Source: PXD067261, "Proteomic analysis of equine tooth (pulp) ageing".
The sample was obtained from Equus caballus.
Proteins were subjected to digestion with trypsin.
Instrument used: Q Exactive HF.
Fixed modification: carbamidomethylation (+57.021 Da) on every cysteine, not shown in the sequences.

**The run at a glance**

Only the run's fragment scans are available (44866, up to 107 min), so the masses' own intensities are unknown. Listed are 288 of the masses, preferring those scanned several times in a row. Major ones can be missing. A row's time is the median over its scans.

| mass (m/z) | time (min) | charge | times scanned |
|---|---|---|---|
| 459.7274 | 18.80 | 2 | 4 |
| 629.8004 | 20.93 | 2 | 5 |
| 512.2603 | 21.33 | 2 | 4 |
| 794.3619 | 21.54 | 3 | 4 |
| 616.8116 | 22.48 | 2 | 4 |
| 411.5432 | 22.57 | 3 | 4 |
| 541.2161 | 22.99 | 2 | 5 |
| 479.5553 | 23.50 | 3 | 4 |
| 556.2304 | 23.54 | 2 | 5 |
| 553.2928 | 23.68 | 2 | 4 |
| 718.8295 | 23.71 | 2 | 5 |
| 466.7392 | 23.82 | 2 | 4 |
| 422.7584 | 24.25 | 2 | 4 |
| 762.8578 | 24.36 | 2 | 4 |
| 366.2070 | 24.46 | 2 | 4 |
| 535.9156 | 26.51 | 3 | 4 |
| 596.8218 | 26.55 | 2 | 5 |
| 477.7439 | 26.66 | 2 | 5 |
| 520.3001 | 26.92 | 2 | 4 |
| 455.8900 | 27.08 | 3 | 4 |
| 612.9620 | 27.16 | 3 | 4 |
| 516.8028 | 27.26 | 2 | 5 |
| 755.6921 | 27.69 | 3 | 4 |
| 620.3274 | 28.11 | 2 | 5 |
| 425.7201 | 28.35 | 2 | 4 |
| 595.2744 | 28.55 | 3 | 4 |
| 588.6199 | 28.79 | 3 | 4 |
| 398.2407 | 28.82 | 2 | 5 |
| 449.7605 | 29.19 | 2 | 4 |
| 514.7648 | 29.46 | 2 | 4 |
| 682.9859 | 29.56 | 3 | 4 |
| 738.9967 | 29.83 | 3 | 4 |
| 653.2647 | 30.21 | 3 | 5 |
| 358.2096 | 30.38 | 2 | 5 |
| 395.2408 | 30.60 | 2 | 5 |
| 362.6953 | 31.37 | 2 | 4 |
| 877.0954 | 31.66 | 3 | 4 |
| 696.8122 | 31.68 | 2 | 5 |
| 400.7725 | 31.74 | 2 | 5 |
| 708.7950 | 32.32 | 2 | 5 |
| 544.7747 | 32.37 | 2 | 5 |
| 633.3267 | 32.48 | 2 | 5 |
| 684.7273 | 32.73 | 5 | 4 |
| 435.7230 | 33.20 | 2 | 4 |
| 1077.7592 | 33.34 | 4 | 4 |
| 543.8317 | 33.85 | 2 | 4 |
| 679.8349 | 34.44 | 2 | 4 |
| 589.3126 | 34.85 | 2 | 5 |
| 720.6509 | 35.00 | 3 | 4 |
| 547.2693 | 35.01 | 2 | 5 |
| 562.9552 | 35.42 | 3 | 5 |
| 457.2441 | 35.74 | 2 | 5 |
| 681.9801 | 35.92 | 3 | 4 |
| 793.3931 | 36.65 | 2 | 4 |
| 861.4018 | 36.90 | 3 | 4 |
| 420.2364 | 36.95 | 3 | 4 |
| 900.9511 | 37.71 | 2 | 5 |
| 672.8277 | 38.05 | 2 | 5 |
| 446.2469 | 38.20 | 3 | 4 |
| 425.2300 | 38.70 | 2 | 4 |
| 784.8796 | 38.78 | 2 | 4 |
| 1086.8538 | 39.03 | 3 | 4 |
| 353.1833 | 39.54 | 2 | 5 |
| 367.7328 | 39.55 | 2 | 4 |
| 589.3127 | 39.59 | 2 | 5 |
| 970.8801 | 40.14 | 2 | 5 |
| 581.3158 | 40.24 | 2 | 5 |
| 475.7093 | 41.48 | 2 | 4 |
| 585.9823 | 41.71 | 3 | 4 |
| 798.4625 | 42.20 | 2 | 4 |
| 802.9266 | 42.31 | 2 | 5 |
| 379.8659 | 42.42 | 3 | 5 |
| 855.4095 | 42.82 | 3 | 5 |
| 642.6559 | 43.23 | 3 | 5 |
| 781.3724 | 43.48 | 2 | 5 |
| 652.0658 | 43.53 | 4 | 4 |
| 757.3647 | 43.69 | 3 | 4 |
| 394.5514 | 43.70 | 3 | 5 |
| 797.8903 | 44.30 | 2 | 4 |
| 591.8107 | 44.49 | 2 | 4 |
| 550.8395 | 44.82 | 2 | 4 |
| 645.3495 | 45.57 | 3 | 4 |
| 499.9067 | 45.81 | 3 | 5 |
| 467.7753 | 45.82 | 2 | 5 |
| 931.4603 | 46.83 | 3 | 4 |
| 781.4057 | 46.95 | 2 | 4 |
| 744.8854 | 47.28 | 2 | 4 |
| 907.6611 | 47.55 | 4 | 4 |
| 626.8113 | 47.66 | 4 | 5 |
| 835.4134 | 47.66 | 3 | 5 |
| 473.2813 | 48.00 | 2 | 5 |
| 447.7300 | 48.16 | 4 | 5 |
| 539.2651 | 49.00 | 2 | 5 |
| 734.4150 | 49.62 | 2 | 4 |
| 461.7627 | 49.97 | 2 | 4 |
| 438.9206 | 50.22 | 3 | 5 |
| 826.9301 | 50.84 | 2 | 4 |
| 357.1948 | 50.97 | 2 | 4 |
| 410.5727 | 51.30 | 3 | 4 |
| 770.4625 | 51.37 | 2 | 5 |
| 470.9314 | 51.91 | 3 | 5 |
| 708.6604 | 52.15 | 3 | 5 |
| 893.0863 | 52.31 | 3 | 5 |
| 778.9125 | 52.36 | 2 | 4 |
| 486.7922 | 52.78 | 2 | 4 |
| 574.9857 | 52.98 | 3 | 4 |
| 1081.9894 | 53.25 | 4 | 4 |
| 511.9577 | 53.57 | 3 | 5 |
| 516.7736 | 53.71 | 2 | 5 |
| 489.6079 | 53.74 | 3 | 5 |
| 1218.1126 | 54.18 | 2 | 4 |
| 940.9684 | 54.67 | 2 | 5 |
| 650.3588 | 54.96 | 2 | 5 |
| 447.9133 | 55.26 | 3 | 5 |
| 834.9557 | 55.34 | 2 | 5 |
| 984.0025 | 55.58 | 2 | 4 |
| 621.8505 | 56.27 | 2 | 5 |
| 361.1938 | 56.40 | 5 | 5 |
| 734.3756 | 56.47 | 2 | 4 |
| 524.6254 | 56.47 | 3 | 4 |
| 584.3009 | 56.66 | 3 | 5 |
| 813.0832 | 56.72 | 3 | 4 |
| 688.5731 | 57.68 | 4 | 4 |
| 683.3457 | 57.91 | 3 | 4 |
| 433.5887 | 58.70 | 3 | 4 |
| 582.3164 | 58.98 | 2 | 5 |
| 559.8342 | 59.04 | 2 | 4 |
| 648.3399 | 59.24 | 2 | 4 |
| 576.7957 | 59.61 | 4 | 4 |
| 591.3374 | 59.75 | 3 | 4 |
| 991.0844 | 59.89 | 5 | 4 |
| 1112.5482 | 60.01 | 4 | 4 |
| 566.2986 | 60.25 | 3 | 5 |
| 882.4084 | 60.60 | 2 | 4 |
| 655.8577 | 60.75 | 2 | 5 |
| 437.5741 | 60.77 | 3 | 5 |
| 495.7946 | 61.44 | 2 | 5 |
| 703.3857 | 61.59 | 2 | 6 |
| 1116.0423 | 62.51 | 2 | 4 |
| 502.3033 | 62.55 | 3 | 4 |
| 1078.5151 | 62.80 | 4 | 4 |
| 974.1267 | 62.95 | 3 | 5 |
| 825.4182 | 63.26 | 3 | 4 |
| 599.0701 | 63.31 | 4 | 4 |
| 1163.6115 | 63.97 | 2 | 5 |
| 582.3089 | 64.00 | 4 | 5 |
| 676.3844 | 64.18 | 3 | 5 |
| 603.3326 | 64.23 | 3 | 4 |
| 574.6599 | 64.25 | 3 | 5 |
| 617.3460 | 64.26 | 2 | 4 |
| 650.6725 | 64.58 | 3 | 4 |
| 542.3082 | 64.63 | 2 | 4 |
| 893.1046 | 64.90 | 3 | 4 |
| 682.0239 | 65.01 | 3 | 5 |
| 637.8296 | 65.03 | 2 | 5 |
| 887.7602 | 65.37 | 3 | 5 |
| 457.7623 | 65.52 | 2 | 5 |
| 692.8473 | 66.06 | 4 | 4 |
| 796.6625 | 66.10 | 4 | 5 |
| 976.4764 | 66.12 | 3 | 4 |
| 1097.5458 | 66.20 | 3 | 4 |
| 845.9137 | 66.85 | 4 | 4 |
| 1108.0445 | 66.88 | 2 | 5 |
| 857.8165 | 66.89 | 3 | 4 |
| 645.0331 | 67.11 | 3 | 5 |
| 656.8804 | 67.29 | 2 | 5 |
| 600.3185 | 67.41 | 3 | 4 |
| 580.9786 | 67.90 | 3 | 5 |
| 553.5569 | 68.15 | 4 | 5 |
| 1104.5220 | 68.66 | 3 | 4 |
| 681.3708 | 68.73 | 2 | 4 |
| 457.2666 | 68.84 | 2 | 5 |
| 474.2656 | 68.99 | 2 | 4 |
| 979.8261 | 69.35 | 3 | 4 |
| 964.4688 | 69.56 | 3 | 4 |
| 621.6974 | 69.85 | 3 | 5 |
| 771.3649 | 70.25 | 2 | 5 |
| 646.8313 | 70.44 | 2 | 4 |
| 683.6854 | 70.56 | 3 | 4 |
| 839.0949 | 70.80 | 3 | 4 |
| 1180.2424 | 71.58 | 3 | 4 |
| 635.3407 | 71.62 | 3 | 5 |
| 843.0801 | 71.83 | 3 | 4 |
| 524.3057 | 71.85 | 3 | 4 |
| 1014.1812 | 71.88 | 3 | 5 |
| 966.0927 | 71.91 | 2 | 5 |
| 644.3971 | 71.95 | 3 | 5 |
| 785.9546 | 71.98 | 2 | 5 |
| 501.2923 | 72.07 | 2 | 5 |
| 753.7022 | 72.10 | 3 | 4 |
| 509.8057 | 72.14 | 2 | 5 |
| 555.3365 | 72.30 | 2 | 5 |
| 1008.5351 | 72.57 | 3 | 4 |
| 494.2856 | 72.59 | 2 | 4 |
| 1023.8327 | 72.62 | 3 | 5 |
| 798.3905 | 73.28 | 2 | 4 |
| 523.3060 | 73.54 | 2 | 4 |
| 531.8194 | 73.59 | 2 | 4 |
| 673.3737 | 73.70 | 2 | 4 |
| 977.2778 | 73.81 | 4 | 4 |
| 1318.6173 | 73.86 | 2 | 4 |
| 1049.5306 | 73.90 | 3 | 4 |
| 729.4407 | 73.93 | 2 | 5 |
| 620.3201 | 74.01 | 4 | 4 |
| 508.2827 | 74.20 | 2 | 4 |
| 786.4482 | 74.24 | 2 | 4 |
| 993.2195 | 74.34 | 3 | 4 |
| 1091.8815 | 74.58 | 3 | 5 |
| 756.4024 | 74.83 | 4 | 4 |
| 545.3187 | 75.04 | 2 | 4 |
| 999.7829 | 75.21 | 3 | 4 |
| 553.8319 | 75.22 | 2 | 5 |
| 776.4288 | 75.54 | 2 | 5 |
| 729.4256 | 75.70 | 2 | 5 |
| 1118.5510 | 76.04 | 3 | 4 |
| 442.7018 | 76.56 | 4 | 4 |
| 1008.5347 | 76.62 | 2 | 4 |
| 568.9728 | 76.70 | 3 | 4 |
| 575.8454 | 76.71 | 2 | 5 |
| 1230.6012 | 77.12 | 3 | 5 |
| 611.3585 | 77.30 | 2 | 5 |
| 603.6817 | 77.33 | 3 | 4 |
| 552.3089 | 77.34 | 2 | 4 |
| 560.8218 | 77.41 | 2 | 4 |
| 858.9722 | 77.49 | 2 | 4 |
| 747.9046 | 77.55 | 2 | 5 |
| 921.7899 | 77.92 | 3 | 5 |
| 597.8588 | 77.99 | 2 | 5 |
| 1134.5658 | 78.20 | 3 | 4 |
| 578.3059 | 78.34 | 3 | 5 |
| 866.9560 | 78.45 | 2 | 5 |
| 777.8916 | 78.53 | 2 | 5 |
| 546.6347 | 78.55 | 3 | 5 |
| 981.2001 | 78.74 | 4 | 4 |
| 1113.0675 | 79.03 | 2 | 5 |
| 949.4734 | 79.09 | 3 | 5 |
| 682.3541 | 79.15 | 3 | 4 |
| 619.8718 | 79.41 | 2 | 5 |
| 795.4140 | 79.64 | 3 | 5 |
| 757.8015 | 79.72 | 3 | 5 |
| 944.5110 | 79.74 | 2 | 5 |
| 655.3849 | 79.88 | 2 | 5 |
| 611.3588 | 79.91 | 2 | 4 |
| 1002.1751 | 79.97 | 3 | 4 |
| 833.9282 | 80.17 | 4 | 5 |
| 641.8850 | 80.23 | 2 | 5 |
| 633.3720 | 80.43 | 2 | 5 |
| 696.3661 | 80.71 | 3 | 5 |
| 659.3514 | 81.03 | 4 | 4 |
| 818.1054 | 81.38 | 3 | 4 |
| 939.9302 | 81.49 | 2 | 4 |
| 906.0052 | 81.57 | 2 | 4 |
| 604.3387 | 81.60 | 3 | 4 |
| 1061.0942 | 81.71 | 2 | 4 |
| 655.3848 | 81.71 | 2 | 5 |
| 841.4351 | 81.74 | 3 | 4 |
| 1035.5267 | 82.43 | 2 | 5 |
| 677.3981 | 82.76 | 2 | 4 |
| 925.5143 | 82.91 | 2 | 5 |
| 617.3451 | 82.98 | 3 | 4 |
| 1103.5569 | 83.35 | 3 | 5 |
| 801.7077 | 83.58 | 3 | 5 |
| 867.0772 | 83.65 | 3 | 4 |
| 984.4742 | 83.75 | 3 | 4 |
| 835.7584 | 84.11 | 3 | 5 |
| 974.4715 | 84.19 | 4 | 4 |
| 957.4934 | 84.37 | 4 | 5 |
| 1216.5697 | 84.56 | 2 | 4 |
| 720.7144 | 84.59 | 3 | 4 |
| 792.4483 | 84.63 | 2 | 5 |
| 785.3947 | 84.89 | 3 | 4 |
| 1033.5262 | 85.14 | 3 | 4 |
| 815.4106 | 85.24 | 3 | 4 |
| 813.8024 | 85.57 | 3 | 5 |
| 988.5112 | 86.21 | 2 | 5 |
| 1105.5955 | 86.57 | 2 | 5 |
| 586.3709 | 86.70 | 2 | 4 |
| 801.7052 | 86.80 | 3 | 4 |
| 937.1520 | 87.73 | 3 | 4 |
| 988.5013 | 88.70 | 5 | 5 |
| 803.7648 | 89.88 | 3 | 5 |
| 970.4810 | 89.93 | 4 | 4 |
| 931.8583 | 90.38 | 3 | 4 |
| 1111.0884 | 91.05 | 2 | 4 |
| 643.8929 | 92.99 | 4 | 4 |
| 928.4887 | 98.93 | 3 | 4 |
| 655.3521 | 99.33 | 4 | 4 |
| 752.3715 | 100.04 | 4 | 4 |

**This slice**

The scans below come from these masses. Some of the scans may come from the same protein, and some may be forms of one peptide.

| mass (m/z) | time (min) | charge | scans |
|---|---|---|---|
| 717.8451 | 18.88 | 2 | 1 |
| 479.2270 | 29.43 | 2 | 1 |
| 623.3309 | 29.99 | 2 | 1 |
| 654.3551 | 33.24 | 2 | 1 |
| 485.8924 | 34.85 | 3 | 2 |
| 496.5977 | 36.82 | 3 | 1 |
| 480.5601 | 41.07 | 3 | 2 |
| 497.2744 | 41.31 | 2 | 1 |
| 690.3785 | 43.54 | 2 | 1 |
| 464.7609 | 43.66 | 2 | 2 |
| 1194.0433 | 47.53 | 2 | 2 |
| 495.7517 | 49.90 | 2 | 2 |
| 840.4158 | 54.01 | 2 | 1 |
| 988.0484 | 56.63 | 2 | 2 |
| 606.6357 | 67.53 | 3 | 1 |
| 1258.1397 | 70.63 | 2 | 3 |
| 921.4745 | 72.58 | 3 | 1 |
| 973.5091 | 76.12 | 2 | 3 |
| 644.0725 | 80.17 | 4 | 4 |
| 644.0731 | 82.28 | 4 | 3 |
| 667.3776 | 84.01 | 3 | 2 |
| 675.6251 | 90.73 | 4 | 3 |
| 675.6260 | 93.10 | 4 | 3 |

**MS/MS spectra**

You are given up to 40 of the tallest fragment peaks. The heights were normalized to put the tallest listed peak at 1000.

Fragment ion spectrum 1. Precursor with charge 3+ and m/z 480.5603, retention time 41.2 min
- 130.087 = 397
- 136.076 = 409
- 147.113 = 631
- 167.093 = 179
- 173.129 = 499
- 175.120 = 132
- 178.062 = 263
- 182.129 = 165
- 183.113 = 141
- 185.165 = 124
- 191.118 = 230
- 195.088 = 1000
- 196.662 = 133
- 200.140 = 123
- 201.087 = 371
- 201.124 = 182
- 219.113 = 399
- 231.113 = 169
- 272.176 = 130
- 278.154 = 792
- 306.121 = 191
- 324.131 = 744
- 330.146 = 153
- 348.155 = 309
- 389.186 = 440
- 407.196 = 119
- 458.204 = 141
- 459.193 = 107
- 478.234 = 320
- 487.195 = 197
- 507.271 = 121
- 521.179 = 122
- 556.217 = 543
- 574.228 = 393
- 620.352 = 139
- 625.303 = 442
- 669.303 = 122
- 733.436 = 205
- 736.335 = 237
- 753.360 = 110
Peptide matches:
- GHEYSIQFAEMK: 0.99
Source protein: Tenascin (TNC, A0A3Q2HD92)
Ions assigned: y1 147.11, y2 278.15, y3 407.20, y4 478.23, y5 625.30, y6 753.36, b2 195.09, b3 324.13, b4 487.20, b5 574.23, y1-NH3 130.09, y3-H2O 389.19, y6-NH3 736.34, b3-H2O 306.12, b5-H2O 556.22, b6-H2O 669.30, a2 167.09, int(SI-CO) 173.13, int(SI-H2O) 183.11, int(FA-CO) 191.12, int(AE) 201.09, int(SI) 201.12, int(FA) 219.11, int(FAE-H2O) 330.15, int(FAE) 348.16, imm. Y 136.08

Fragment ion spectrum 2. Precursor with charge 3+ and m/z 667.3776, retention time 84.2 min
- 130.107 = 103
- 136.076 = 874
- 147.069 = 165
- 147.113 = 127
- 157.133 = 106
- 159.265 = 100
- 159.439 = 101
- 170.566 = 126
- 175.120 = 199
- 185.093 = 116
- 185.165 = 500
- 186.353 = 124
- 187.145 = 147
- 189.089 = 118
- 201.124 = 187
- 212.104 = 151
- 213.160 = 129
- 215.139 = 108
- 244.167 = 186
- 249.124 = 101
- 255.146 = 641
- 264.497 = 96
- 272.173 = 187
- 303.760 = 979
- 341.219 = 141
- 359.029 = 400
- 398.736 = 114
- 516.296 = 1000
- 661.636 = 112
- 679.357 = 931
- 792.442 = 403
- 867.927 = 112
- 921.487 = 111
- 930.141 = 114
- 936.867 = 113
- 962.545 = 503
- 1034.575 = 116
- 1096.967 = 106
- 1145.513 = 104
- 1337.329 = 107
Peptide matches:
- LVQTFFTTVGLLYPFPR with an M+1 precursor: 0.99
Source protein: Tenascin (TNC, A0A3Q2HD92)
Ions assigned: y1 175.12, y2 272.17, y4 516.30, y5 679.36, y6 792.44, y8 962.55, b2 213.16, b3 341.22, y2-NH3 255.15, a2 185.17, int(TV) 201.12, int(TF) 249.12, imm. Y 136.08

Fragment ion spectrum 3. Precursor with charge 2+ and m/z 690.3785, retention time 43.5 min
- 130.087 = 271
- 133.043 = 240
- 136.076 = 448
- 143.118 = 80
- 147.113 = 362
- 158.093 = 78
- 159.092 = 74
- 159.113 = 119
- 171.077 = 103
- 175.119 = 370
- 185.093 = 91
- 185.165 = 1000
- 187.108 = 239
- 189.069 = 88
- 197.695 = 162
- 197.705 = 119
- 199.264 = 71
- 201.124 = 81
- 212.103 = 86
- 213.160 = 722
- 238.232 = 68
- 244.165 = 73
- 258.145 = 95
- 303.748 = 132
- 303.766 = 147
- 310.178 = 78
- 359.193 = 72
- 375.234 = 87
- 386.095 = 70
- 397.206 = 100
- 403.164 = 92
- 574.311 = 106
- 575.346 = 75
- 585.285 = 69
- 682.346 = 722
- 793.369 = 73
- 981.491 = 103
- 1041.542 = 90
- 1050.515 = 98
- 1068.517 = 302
Peptide matches:
- VLVSGLEPSTSYK: 0.99
Source protein: Tenascin XB (TNXB, A0A9L0RCA7)
Ions assigned: y1 147.11, y2 310.18, y3 397.21, y5 585.29, y6 682.35, y9 981.49, y10 1068.52, b2 213.16, y1-NH3 130.09, y7-H2O 793.37, y10-H2O 1050.52, a2 185.17, int(VS-CO) 159.11, int(PS) 185.09, int(VS) 187.11, int(SGL) 258.15, imm. Y 136.08

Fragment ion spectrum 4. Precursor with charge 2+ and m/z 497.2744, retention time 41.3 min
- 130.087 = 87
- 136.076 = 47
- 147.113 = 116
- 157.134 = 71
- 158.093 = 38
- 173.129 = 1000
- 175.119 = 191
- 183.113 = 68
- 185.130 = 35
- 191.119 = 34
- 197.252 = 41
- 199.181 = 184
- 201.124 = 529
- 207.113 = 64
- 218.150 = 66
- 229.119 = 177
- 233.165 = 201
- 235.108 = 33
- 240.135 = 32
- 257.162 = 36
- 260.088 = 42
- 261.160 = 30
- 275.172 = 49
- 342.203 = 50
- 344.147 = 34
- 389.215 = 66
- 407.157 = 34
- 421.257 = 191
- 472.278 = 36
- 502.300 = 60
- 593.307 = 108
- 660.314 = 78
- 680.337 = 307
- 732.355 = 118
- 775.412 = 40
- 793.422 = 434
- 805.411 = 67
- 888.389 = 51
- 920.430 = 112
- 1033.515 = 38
Peptide matches:
- TVLSGDFVR: 0.99
Source protein: peptidylprolyl isomerase (FKBP9, F7CXW7)
Ions assigned: y1 175.12, y3 421.26, y5 593.31, y6 680.34, y7 793.42, b2 201.12, y1-NH3 158.09, y2-NH3 257.16, y7-H2O 775.41, b2-H2O 183.11, a2 173.13, int(SGD) 260.09, int(SGDF) 407.16
Probably co-isolated: ILDLIDSGKEEGAK, 3+, precursor 496.61. Ions: y1 147.11, y2 218.15, y3 275.17, b3 342.20, y8 805.41, y9 920.43, y10 1033.52

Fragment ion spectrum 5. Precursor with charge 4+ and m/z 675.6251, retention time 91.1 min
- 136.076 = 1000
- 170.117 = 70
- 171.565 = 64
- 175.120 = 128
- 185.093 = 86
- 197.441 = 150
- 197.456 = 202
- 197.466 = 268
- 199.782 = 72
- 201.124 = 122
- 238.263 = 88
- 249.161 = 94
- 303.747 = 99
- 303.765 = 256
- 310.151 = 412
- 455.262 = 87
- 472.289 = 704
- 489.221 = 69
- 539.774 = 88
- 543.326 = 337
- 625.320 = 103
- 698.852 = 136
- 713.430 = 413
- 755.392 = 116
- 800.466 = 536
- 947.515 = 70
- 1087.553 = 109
Peptide matches:
- TAHISGLRPSNDFIIYLSGLAPSIR with an M+1 precursor: 0.90
Source protein: Tenascin (TNC, A0A3Q2HD92)
Ions assigned: y1 175.12, y4 472.29, y5 543.33, y7 713.43, y8 800.47, b3 310.15, b12^2+ 625.32, b13^2+ 698.85, b14^2+ 755.39, y4-NH3 455.26, int(PS) 185.09, int(IS) 201.12, imm. Y 136.08

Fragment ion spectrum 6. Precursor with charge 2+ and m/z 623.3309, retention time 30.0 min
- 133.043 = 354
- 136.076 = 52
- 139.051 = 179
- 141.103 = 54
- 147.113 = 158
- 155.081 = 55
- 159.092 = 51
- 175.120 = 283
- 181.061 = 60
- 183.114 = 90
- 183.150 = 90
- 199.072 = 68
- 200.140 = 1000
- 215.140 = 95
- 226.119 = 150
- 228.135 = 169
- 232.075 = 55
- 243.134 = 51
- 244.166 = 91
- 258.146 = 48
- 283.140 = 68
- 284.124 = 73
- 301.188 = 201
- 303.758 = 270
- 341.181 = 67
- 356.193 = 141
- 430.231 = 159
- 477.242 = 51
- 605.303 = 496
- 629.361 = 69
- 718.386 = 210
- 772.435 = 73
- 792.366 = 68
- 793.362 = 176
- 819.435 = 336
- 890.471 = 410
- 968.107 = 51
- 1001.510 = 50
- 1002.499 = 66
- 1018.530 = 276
Peptide matches:
- NIQATLGASSQR: 0.99
Source protein: Scavenger receptor class A member 3 (SCARA3, F7AR72)
Ions assigned: y1 175.12, y4 477.24, y6 605.30, y7 718.39, y8 819.44, y9 890.47, y10 1018.53, b2 228.14, b3 356.19, y10-NH3 1001.51, a2 200.14, int(TL) 215.14

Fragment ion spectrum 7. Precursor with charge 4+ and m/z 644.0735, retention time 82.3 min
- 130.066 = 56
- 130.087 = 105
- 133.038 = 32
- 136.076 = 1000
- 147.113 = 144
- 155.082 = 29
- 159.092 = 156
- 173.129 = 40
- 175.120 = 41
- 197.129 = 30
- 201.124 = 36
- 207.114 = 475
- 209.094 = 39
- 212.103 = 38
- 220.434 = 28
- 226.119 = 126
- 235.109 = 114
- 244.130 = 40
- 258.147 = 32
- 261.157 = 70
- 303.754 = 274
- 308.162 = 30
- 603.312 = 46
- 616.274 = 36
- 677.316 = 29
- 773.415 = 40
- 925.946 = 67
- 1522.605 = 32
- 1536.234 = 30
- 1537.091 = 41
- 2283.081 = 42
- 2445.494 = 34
Peptide matches:
- AYATGFGDRREEFWLGLDNLNK with an M+1 precursor: 0.90
Source protein: Tenascin (TNC, A0A3Q2HD92)
Ions assigned: y1 147.11, y2 261.16, y5 603.31, y7 773.42, b2 235.11, b12^2+ 677.32, y1-NH3 130.09, y2-NH3 244.13, a2 207.11, imm. Y 136.08, imm. W 159.09

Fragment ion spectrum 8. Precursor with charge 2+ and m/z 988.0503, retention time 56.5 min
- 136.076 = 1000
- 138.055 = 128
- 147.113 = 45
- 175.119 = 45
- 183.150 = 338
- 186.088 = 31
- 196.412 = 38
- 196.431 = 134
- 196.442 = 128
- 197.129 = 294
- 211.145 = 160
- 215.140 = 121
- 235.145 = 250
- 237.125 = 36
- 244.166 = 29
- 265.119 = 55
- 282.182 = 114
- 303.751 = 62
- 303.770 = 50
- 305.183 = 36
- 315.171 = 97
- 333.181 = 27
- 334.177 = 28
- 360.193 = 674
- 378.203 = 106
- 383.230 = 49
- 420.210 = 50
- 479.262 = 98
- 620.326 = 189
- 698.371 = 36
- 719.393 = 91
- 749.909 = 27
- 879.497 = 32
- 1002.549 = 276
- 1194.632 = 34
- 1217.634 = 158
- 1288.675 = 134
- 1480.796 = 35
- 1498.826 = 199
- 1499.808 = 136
Peptide matches:
- ITYVPIAGGTPSVVTVDGTK: 0.90
Source protein: Tenascin (TNC, A0A3Q2HD92)
Ions assigned: y1 147.11, y3 305.18, y4 420.21, y6 620.33, y7 719.39, y10 1002.55, y13 1217.63, y14 1288.68, y16 1498.83, y16^2+ 749.91, b2 215.14, b3 378.20, y16-H2O 1480.80, b2-H2O 197.13, b3-H2O 360.19, int(PI-CO) 183.15, int(AGG) 186.09, int(PI) 211.15, int(TY-CO) 237.13, int(TY) 265.12, int(PIA) 282.18, int(PSVV) 383.23, imm. Y 136.08

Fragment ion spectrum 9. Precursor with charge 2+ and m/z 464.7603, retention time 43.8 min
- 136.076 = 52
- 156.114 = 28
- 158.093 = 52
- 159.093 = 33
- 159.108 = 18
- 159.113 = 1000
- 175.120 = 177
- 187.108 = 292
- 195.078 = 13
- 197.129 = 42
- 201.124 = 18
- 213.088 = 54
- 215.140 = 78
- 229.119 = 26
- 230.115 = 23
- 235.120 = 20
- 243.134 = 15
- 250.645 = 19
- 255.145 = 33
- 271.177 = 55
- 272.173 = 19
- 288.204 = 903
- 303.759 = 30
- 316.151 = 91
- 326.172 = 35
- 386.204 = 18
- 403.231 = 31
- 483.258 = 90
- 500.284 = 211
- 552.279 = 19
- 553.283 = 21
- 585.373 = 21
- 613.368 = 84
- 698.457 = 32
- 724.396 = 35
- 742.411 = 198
Peptide matches:
- SVEIPDLR: 0.99
Source protein: Tenascin (TNC, A0A3Q2HD92)
Ions assigned: y1 175.12, y2 288.20, y3 403.23, y4 500.28, y4^2+ 250.65, y5 613.37, y6 742.41, b2 187.11, b3 316.15, y1-NH3 158.09, y2-NH3 271.18, y3-NH3 386.20, y4-NH3 483.26, y6-H2O 724.40, a2 159.11, int(VE-CO) 201.12, int(PD) 213.09, int(EI-CO) 215.14, int(VE) 229.12, int(EI) 243.13, int(IPD) 326.17

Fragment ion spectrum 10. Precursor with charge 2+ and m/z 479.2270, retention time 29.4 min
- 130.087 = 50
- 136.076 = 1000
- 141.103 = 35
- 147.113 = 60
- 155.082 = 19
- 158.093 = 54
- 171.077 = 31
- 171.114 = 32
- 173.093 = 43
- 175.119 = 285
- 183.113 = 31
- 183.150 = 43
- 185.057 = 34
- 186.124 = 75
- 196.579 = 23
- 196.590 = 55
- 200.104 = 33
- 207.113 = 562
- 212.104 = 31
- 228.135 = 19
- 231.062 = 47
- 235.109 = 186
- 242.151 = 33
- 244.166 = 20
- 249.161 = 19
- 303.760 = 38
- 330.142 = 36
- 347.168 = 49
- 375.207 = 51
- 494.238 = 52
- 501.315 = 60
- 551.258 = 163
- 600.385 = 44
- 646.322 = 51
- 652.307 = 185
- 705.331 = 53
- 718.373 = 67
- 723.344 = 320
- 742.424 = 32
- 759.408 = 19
Peptide matches:
- AYATGFGDR: 0.99
Source protein: Tenascin (TNC, A0A3Q2HD92)
Ions assigned: y1 175.12, y3 347.17, y4 494.24, y5 551.26, y6 652.31, y7 723.34, b2 235.11, y1-NH3 158.09, y3-NH3 330.14, y7-H2O 705.33, a2 207.11, int(AT-H2O) 155.08, int(AT) 173.09, imm. Y 136.08

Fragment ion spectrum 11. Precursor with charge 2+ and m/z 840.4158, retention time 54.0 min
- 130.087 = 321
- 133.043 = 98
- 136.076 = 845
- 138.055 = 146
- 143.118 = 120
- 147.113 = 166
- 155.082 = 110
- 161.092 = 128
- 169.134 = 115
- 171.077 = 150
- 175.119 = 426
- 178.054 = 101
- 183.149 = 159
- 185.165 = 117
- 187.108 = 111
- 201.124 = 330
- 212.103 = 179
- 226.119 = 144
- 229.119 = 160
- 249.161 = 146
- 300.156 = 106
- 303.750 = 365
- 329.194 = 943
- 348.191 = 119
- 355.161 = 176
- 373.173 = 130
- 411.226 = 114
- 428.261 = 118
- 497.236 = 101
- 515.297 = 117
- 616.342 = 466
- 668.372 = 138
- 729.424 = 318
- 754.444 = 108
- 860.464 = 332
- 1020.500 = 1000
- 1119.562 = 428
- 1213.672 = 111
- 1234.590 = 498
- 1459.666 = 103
Peptide matches:
- TSSGLDVCMITSVPGR: 0.90
Source protein: Glutathione reductase (GSR, F7DTP2)
Ions assigned: y1 175.12, y3 329.19, y4 428.26, y5 515.30, y6 616.34, y7 729.42, y8 860.46, y9 1020.50, y10 1119.56, y11 1234.59, b2-H2O 171.08, a2 161.09, int(PG) 155.08, int(SV) 187.11, int(LD-CO) 201.12, int(LD) 229.12, int(SGLD) 373.17, imm. C(cam) 133.04

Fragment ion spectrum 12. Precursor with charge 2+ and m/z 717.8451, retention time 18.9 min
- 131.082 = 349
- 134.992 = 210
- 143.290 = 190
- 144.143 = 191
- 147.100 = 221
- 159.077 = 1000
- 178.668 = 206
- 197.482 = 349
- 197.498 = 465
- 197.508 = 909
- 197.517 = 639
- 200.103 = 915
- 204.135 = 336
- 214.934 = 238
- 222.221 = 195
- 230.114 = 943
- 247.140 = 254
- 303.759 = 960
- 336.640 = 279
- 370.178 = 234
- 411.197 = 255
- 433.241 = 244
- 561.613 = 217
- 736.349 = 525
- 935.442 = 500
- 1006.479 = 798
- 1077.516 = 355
Peptide matches:
- SAAQAAAQTN[+0.9840]SSAAGK: 0.90
Source protein: SERPINE1 mRNA binding protein 1 (SERBP1, A0A9L0T4W1)
Ions assigned: y2 204.14, y5 433.24, y8 736.35, y10 935.44, y11 1006.48, y12 1077.52, b2 159.08, b3 230.11, b5-H2O 411.20, a2 131.08, int(AQ) 200.10

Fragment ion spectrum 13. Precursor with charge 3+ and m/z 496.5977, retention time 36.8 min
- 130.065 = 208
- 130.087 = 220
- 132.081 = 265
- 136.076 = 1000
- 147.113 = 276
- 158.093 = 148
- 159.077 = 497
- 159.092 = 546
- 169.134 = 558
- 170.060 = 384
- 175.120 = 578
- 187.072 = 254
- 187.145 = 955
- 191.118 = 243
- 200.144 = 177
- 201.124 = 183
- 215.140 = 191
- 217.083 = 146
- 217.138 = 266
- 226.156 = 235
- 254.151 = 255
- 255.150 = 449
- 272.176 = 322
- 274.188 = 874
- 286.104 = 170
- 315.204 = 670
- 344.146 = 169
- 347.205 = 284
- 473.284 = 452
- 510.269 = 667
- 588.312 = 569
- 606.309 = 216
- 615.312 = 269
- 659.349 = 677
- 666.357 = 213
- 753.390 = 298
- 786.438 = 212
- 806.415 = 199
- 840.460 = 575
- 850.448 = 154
Peptide matches:
- WLSSEVEDVKPAK: 0.90
Source protein: NADH dehydrogenase [ubiquinone] 1 alpha subcomplex subunit 9, mitochondrial (K9K273)
Ions assigned: y1 147.11, y3 315.20, y7 786.44, y1-NH3 130.09, y2-NH3 201.12, a2 272.18, imm. W 159.09
Probably co-isolated: TLYSSSPSGVYATR, 3+, precursor 496.92. Ions: y1 175.12, b2 215.14, y3 347.21, y4 510.27, y6 666.36, y7 753.39, y8 850.45

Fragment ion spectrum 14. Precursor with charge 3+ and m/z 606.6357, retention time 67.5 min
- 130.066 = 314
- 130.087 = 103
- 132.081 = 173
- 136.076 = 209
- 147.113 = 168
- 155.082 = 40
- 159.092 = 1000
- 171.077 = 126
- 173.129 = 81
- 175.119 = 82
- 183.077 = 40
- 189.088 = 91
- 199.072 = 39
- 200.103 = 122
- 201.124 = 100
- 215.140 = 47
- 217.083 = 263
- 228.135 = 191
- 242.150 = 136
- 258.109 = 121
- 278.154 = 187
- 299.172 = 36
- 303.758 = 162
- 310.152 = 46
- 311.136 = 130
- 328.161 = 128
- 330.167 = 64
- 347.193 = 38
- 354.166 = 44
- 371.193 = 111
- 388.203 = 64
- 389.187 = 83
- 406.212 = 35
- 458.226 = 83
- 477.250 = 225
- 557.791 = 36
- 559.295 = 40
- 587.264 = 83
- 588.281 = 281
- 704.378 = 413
Peptide matches:
- TDLQEINNWVQAQMK: 0.99
Source protein: Serpin family F member 1 (SERPINF1, A0A9L0TIY3)
Ions assigned: y1 147.11, y2 278.15, y3 406.21, y4 477.25, y6 704.38, b2 217.08, b3 330.17, b4 458.23, b5 587.26, y1-NH3 130.09, y3-H2O 388.20, y3-NH3 389.19, y5-NH3 588.28, b2-H2O 199.07, a2 189.09, int(QA) 200.10, int(IN) 228.14, int(LQ) 242.15, int(QE) 258.11, int(VQA) 299.17, int(QAQ) 328.16, int(LQE) 371.19, imm. W 159.09

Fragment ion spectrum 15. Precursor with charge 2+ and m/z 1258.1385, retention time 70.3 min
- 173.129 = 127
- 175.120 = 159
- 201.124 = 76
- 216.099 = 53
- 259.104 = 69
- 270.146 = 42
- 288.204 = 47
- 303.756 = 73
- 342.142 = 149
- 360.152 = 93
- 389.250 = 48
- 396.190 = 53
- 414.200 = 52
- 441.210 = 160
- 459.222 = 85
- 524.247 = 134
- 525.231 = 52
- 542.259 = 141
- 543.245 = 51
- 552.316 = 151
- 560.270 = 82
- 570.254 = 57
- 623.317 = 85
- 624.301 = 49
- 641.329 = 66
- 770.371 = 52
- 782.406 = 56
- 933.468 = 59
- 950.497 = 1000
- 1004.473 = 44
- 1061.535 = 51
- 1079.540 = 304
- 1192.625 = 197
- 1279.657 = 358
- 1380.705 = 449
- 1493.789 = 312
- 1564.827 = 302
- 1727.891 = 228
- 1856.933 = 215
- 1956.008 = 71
Peptide matches:
- TVSGNTVEYALTSLEPATEYTLR: 0.99
Source protein: Tenascin (TNC, A0A3Q2HD92)
Ions assigned: y1 175.12, y2 288.20, y3 389.25, y4 552.32, y6 782.41, y8 950.50, y9 1079.54, y10 1192.63, y11 1279.66, y12 1380.71, y13 1493.79, y14 1564.83, y15 1727.89, y16 1856.93, y17 1956.01, b2 201.12, b5 459.22, b6 560.27, y8-NH3 933.47, y9-H2O 1061.54, b3-H2O 270.15, b5-H2O 441.21, b6-H2O 542.26, b6-NH3 543.25, b7-H2O 641.33, b8-H2O 770.37, b10-H2O 1004.47, a2 173.13, int(NT) 216.10, int(SGN) 259.10, int(SGNT) 360.15

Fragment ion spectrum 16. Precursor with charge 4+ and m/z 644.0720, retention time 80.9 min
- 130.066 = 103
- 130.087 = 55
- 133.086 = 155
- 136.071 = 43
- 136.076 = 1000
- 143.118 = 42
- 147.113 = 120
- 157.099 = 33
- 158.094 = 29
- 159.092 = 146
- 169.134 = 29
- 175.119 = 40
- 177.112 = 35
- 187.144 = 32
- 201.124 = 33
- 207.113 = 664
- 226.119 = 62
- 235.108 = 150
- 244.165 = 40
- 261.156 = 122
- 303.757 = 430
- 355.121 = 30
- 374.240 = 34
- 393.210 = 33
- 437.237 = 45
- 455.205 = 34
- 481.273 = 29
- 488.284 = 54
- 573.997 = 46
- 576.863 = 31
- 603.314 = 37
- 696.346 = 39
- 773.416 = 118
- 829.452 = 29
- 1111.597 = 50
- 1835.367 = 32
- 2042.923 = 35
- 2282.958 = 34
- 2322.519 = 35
Peptide matches:
- AYATGFGDRREEFWLGLDNLNK with an M+1 precursor: 0.90
Source protein: Tenascin (TNC, A0A3Q2HD92)
Ions assigned: y1 147.11, y2 261.16, y3 374.24, y4 488.28, y5 603.31, y7 773.42, b2 235.11, y1-NH3 130.09, a2 207.11, imm. Y 136.08, imm. W 159.09

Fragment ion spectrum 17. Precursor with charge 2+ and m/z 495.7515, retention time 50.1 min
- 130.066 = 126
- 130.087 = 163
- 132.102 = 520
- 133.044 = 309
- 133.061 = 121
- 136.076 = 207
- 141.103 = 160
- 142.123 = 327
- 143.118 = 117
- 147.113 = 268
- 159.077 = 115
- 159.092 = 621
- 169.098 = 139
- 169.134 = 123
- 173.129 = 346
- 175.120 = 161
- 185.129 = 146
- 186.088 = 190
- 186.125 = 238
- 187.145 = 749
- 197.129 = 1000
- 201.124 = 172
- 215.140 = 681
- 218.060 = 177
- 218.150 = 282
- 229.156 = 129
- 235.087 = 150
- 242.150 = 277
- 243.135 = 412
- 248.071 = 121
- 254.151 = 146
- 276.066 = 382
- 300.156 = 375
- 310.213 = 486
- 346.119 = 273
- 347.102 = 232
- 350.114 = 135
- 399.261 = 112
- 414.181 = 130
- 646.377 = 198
Peptide matches:
- ITIADCGQI: 0.90
Source protein: Peptidyl-prolyl cis-trans isomerase (PPIA, F6X6A6)
Ions assigned: y1 132.10, b2 215.14, b4 399.26, y2-H2O 242.15, y2-NH3 243.14, y3-NH3 300.16, b2-H2O 197.13, b3-H2O 310.21, a2 187.15, int(CGQ) 346.12, int(ADC) 347.10, imm. C(cam) 133.04

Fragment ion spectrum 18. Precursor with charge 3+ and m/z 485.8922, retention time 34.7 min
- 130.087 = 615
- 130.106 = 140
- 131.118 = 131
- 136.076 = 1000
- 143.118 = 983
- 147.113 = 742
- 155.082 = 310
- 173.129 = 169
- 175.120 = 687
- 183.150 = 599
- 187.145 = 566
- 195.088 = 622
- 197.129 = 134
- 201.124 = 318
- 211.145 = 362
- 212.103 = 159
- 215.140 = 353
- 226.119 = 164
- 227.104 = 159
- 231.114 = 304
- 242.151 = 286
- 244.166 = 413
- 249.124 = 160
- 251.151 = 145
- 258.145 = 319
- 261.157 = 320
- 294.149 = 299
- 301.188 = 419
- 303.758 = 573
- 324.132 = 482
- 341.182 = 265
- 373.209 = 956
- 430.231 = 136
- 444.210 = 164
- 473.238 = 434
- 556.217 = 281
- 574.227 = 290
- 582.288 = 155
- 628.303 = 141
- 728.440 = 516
Against scan 1, the neutral mass is about 16.00 Da heavier. Shared peaks include that scan's b2, b3, b5 and y1. Moved by the same mass: that scan's y2 to 294.15.
Peptide matches:
- GHEYSIQFAEM[+15.9949]K: 0.90
Source protein: Tenascin (TNC, A0A3Q2HD92)
Ions assigned: y1 147.11, y2 294.15, b2 195.09, b3 324.13, b5 574.23, y1-NH3 130.09, y4-CH4SO 430.23, b5-H2O 556.22, imm. Y 136.08

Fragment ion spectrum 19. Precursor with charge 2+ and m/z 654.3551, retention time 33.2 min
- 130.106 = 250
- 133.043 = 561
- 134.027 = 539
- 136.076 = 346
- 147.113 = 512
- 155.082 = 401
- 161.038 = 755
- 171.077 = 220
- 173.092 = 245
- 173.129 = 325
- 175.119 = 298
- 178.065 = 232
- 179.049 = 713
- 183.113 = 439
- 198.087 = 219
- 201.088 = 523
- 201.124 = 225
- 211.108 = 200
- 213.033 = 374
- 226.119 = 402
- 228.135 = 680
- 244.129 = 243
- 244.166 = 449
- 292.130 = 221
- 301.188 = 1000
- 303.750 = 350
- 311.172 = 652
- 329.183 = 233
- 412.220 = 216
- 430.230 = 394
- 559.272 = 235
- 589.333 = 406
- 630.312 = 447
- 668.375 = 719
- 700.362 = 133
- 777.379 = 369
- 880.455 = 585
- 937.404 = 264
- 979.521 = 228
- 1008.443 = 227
Peptide matches:
- LNTVYQNNLTK: 0.99
Source protein: Glutathione reductase (GSR, F7DTP2)
Ions assigned: y1 147.11, y5 589.33, y7 880.46, y8 979.52, b2 228.14, b3 329.18, y6-NH3 700.36, b2-NH3 211.11, b3-H2O 311.17, a3 301.19, imm. Y 136.08

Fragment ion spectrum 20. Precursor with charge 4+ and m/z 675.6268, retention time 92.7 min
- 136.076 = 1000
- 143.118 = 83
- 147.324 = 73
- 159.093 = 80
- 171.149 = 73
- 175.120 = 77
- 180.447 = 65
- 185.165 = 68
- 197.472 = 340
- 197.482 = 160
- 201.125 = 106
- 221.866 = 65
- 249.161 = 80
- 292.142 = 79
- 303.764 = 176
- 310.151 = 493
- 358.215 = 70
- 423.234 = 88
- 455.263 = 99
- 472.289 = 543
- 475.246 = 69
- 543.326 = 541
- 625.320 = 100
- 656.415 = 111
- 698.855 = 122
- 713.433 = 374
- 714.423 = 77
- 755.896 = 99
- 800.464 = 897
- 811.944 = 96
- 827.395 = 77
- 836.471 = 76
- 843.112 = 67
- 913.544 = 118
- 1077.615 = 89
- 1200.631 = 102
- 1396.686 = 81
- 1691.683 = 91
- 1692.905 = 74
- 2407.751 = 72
Peptide matches:
- TAHISGLRPSNDFIIYLSGLAPSIR with an M+1 precursor: 0.99
Source protein: Tenascin (TNC, A0A3Q2HD92)
Ions assigned: y1 175.12, y4 472.29, y5 543.33, y6 656.42, y7 713.43, y8 800.46, y9 913.54, b3 310.15, b4 423.23, b8 836.47, b12^2+ 625.32, b13 1396.69, b13^2+ 698.86, b15^2+ 811.94, y3-NH3 358.22, y4-NH3 455.26, b3-H2O 292.14, int(IS) 201.13, imm. Y 136.08

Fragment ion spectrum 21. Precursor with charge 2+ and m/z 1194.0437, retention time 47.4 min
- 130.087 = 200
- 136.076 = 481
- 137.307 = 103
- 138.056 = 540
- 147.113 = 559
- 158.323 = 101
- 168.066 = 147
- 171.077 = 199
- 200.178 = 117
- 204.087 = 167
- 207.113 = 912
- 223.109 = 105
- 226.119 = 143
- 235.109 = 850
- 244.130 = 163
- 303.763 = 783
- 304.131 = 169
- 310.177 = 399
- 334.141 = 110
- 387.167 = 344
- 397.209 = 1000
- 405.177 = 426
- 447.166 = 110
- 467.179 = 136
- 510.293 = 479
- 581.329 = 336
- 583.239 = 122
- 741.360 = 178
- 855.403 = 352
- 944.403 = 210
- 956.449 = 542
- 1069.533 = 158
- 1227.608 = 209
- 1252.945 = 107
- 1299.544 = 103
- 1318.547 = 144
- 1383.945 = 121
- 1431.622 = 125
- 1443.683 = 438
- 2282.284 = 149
Peptide matches:
- SFSTYDKDTDSAITNCALSYK: 0.99
Source protein: Tenascin (TNC, A0A3Q2HD92)
Ions assigned: y1 147.11, y2 310.18, y3 397.21, y4 510.29, y5 581.33, y6 741.36, y7 855.40, y8 956.45, y9 1069.53, y11 1227.61, y13 1443.68, b2 235.11, b8 944.40, b12 1318.55, b13 1431.62, y1-NH3 130.09, b3-H2O 304.13, b4-H2O 405.18, a2 207.11, int(DK) 244.13, int(TNCA) 447.17, int(STYD) 467.18, imm. Y 136.08

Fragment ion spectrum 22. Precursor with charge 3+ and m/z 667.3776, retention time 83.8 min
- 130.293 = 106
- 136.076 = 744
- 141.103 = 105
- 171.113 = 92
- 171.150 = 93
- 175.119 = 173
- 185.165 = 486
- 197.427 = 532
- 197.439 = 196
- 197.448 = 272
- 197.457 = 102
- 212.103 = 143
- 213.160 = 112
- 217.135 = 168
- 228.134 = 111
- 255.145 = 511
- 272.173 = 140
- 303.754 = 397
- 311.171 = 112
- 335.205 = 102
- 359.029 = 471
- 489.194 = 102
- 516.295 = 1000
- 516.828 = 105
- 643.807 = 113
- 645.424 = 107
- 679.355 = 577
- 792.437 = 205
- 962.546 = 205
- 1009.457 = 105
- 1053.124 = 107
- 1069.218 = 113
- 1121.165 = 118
Peptide matches:
- LVQTFFTTVGLLYPFPR with an M+1 precursor: 0.90
Source protein: Tenascin (TNC, A0A3Q2HD92)
Ions assigned: y1 175.12, y2 272.17, y4 516.30, y5 679.36, y6 792.44, y8 962.55, b2 213.16, y2-NH3 255.15, a2 185.17, int(GL) 171.11, int(VQ) 228.13, imm. Y 136.08

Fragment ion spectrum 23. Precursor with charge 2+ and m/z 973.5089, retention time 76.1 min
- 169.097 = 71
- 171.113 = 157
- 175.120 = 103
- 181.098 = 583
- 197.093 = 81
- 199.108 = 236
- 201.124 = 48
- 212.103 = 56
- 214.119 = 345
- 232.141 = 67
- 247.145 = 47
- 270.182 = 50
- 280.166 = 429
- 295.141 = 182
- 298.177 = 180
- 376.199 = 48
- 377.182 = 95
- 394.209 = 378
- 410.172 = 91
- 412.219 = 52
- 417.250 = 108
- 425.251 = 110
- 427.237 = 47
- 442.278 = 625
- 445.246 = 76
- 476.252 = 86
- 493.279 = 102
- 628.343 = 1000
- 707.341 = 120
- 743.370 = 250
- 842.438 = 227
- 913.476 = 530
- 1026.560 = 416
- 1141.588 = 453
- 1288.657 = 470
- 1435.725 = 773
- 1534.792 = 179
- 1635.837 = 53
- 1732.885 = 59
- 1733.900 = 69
Peptide matches:
- VNPTVFFDIAVDGEPLGR: 0.99
Source protein: Peptidyl-prolyl cis-trans isomerase (PPIA, F6X6A6)
Ions assigned: y1 175.12, y2 232.14, y4 442.28, y6 628.34, y7 743.37, y8 842.44, y9 913.48, y10 1026.56, y11 1141.59, y12 1288.66, y13 1435.73, y14 1534.79, y15 1635.84, y16 1732.89, b2 214.12, b4 412.22, y4-NH3 425.25, b2-NH3 197.09, b4-H2O 394.21, b5-H2O 493.28, int(AV) 171.11, int(PT-H2O) 181.10, int(PT) 199.11, int(TV) 201.12, int(NP) 212.10, int(VF) 247.15, int(PTV-H2O) 280.17, int(PTV) 298.18, int(FFD) 410.17, int(PTVF) 445.25, int(PTVFFD) 707.34, y16 isotope 1733.90

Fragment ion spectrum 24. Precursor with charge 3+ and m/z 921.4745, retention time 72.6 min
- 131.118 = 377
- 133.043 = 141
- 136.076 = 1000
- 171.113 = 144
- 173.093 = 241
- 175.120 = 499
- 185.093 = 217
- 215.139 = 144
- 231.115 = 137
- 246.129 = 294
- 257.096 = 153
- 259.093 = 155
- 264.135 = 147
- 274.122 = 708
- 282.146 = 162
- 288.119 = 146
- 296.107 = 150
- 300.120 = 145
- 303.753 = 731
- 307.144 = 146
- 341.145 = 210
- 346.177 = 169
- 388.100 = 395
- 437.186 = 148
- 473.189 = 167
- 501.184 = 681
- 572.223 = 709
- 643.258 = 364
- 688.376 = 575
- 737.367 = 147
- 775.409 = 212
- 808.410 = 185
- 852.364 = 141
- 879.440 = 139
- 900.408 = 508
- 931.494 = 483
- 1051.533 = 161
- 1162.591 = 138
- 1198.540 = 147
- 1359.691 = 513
Peptide matches:
- APGPVDAYEIQFIPTTEGVSPPFTAR with an M+2 precursor: 0.60
- other: 0.40
Source protein: Tenascin XB (TNXB, A0A9L0RCA7), if the peptide is right
Ions assigned: y1 175.12, y6 688.38, y7 775.41, y9 931.49, y13 1359.69, b9 900.41, int(SPP-H2O) 264.14, int(SPP) 282.15, int(TEG) 288.12, int(PFT) 346.18, imm. Y 136.08

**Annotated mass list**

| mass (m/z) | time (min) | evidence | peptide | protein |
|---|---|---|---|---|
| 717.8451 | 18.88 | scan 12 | SAAQAAAQTN[+0.9840]SSAAGK | SERBP1 |
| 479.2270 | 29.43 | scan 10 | AYATGFGDR | TNC |
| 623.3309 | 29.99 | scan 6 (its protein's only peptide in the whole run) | NIQATLGASSQR | SCARA3 (rests on one peptide) |
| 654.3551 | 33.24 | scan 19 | LNTVYQNNLTK | GSR |
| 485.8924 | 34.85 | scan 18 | GHEYSIQFAEM[+15.9949]K | TNC |
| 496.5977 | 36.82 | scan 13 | WLSSEVEDVKPAK | NADH dehydrogenase [ubiquinone] 1 alpha subcomplex subunit 9, mitochondrial (K9K273) |
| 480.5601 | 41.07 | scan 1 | GHEYSIQFAEMK | TNC |
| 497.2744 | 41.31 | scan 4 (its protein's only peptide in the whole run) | TVLSGDFVR | FKBP9 (rests on one peptide) |
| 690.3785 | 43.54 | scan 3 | VLVSGLEPSTSYK | TNXB |
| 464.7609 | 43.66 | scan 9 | SVEIPDLR | TNC |
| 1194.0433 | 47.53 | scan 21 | SFSTYDKDTDSAITNCALSYK | TNC |
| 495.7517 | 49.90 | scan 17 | ITIADCGQI | PPIA |
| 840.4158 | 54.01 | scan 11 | TSSGLDVCMITSVPGR | GSR |
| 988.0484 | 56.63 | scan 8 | ITYVPIAGGTPSVVTVDGTK | TNC |
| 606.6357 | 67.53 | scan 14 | TDLQEINNWVQAQMK | SERPINF1 |
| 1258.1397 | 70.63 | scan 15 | TVSGNTVEYALTSLEPATEYTLR | TNC |
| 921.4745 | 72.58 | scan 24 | APGPVDAYEIQFIPTTEGVSPPFTAR with an M+2 precursor (uncertain) | TNXB, if the peptide is right |
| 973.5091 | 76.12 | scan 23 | VNPTVFFDIAVDGEPLGR | PPIA |
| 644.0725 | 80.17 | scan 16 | AYATGFGDRREEFWLGLDNLNK with an M+1 precursor | TNC |
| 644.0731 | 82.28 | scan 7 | AYATGFGDRREEFWLGLDNLNK with an M+1 precursor | TNC |
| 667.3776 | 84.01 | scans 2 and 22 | LVQTFFTTVGLLYPFPR with an M+1 precursor | TNC |
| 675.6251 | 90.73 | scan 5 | TAHISGLRPSNDFIIYLSGLAPSIR with an M+1 precursor | TNC |
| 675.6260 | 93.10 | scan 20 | TAHISGLRPSNDFIIYLSGLAPSIR with an M+1 precursor | TNC |

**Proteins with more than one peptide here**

- Scans 1, 2, 5, 7, 8, 9, 10, 15, 16, 18, 20, 21 and 22: 9 peptides of Tenascin (TNC, A0A3Q2HD92). These scans cover residues 1310-1317, 1492-1516, 1925-1944, 2027-2049, 2149-2165, 2225-2246, 2304-2324 and 2357-2368 of its 2384 residues.
- Scans 11 and 19: 2 peptides of Glutathione reductase (GSR, F7DTP2). These scans cover residues 254-264 and 401-416 of its 622 residues.
- Scans 17 and 23: 2 peptides of Peptidyl-prolyl cis-trans isomerase (PPIA, F6X6A6). These scans cover residues 2-19 and 156-164 of its 164 residues.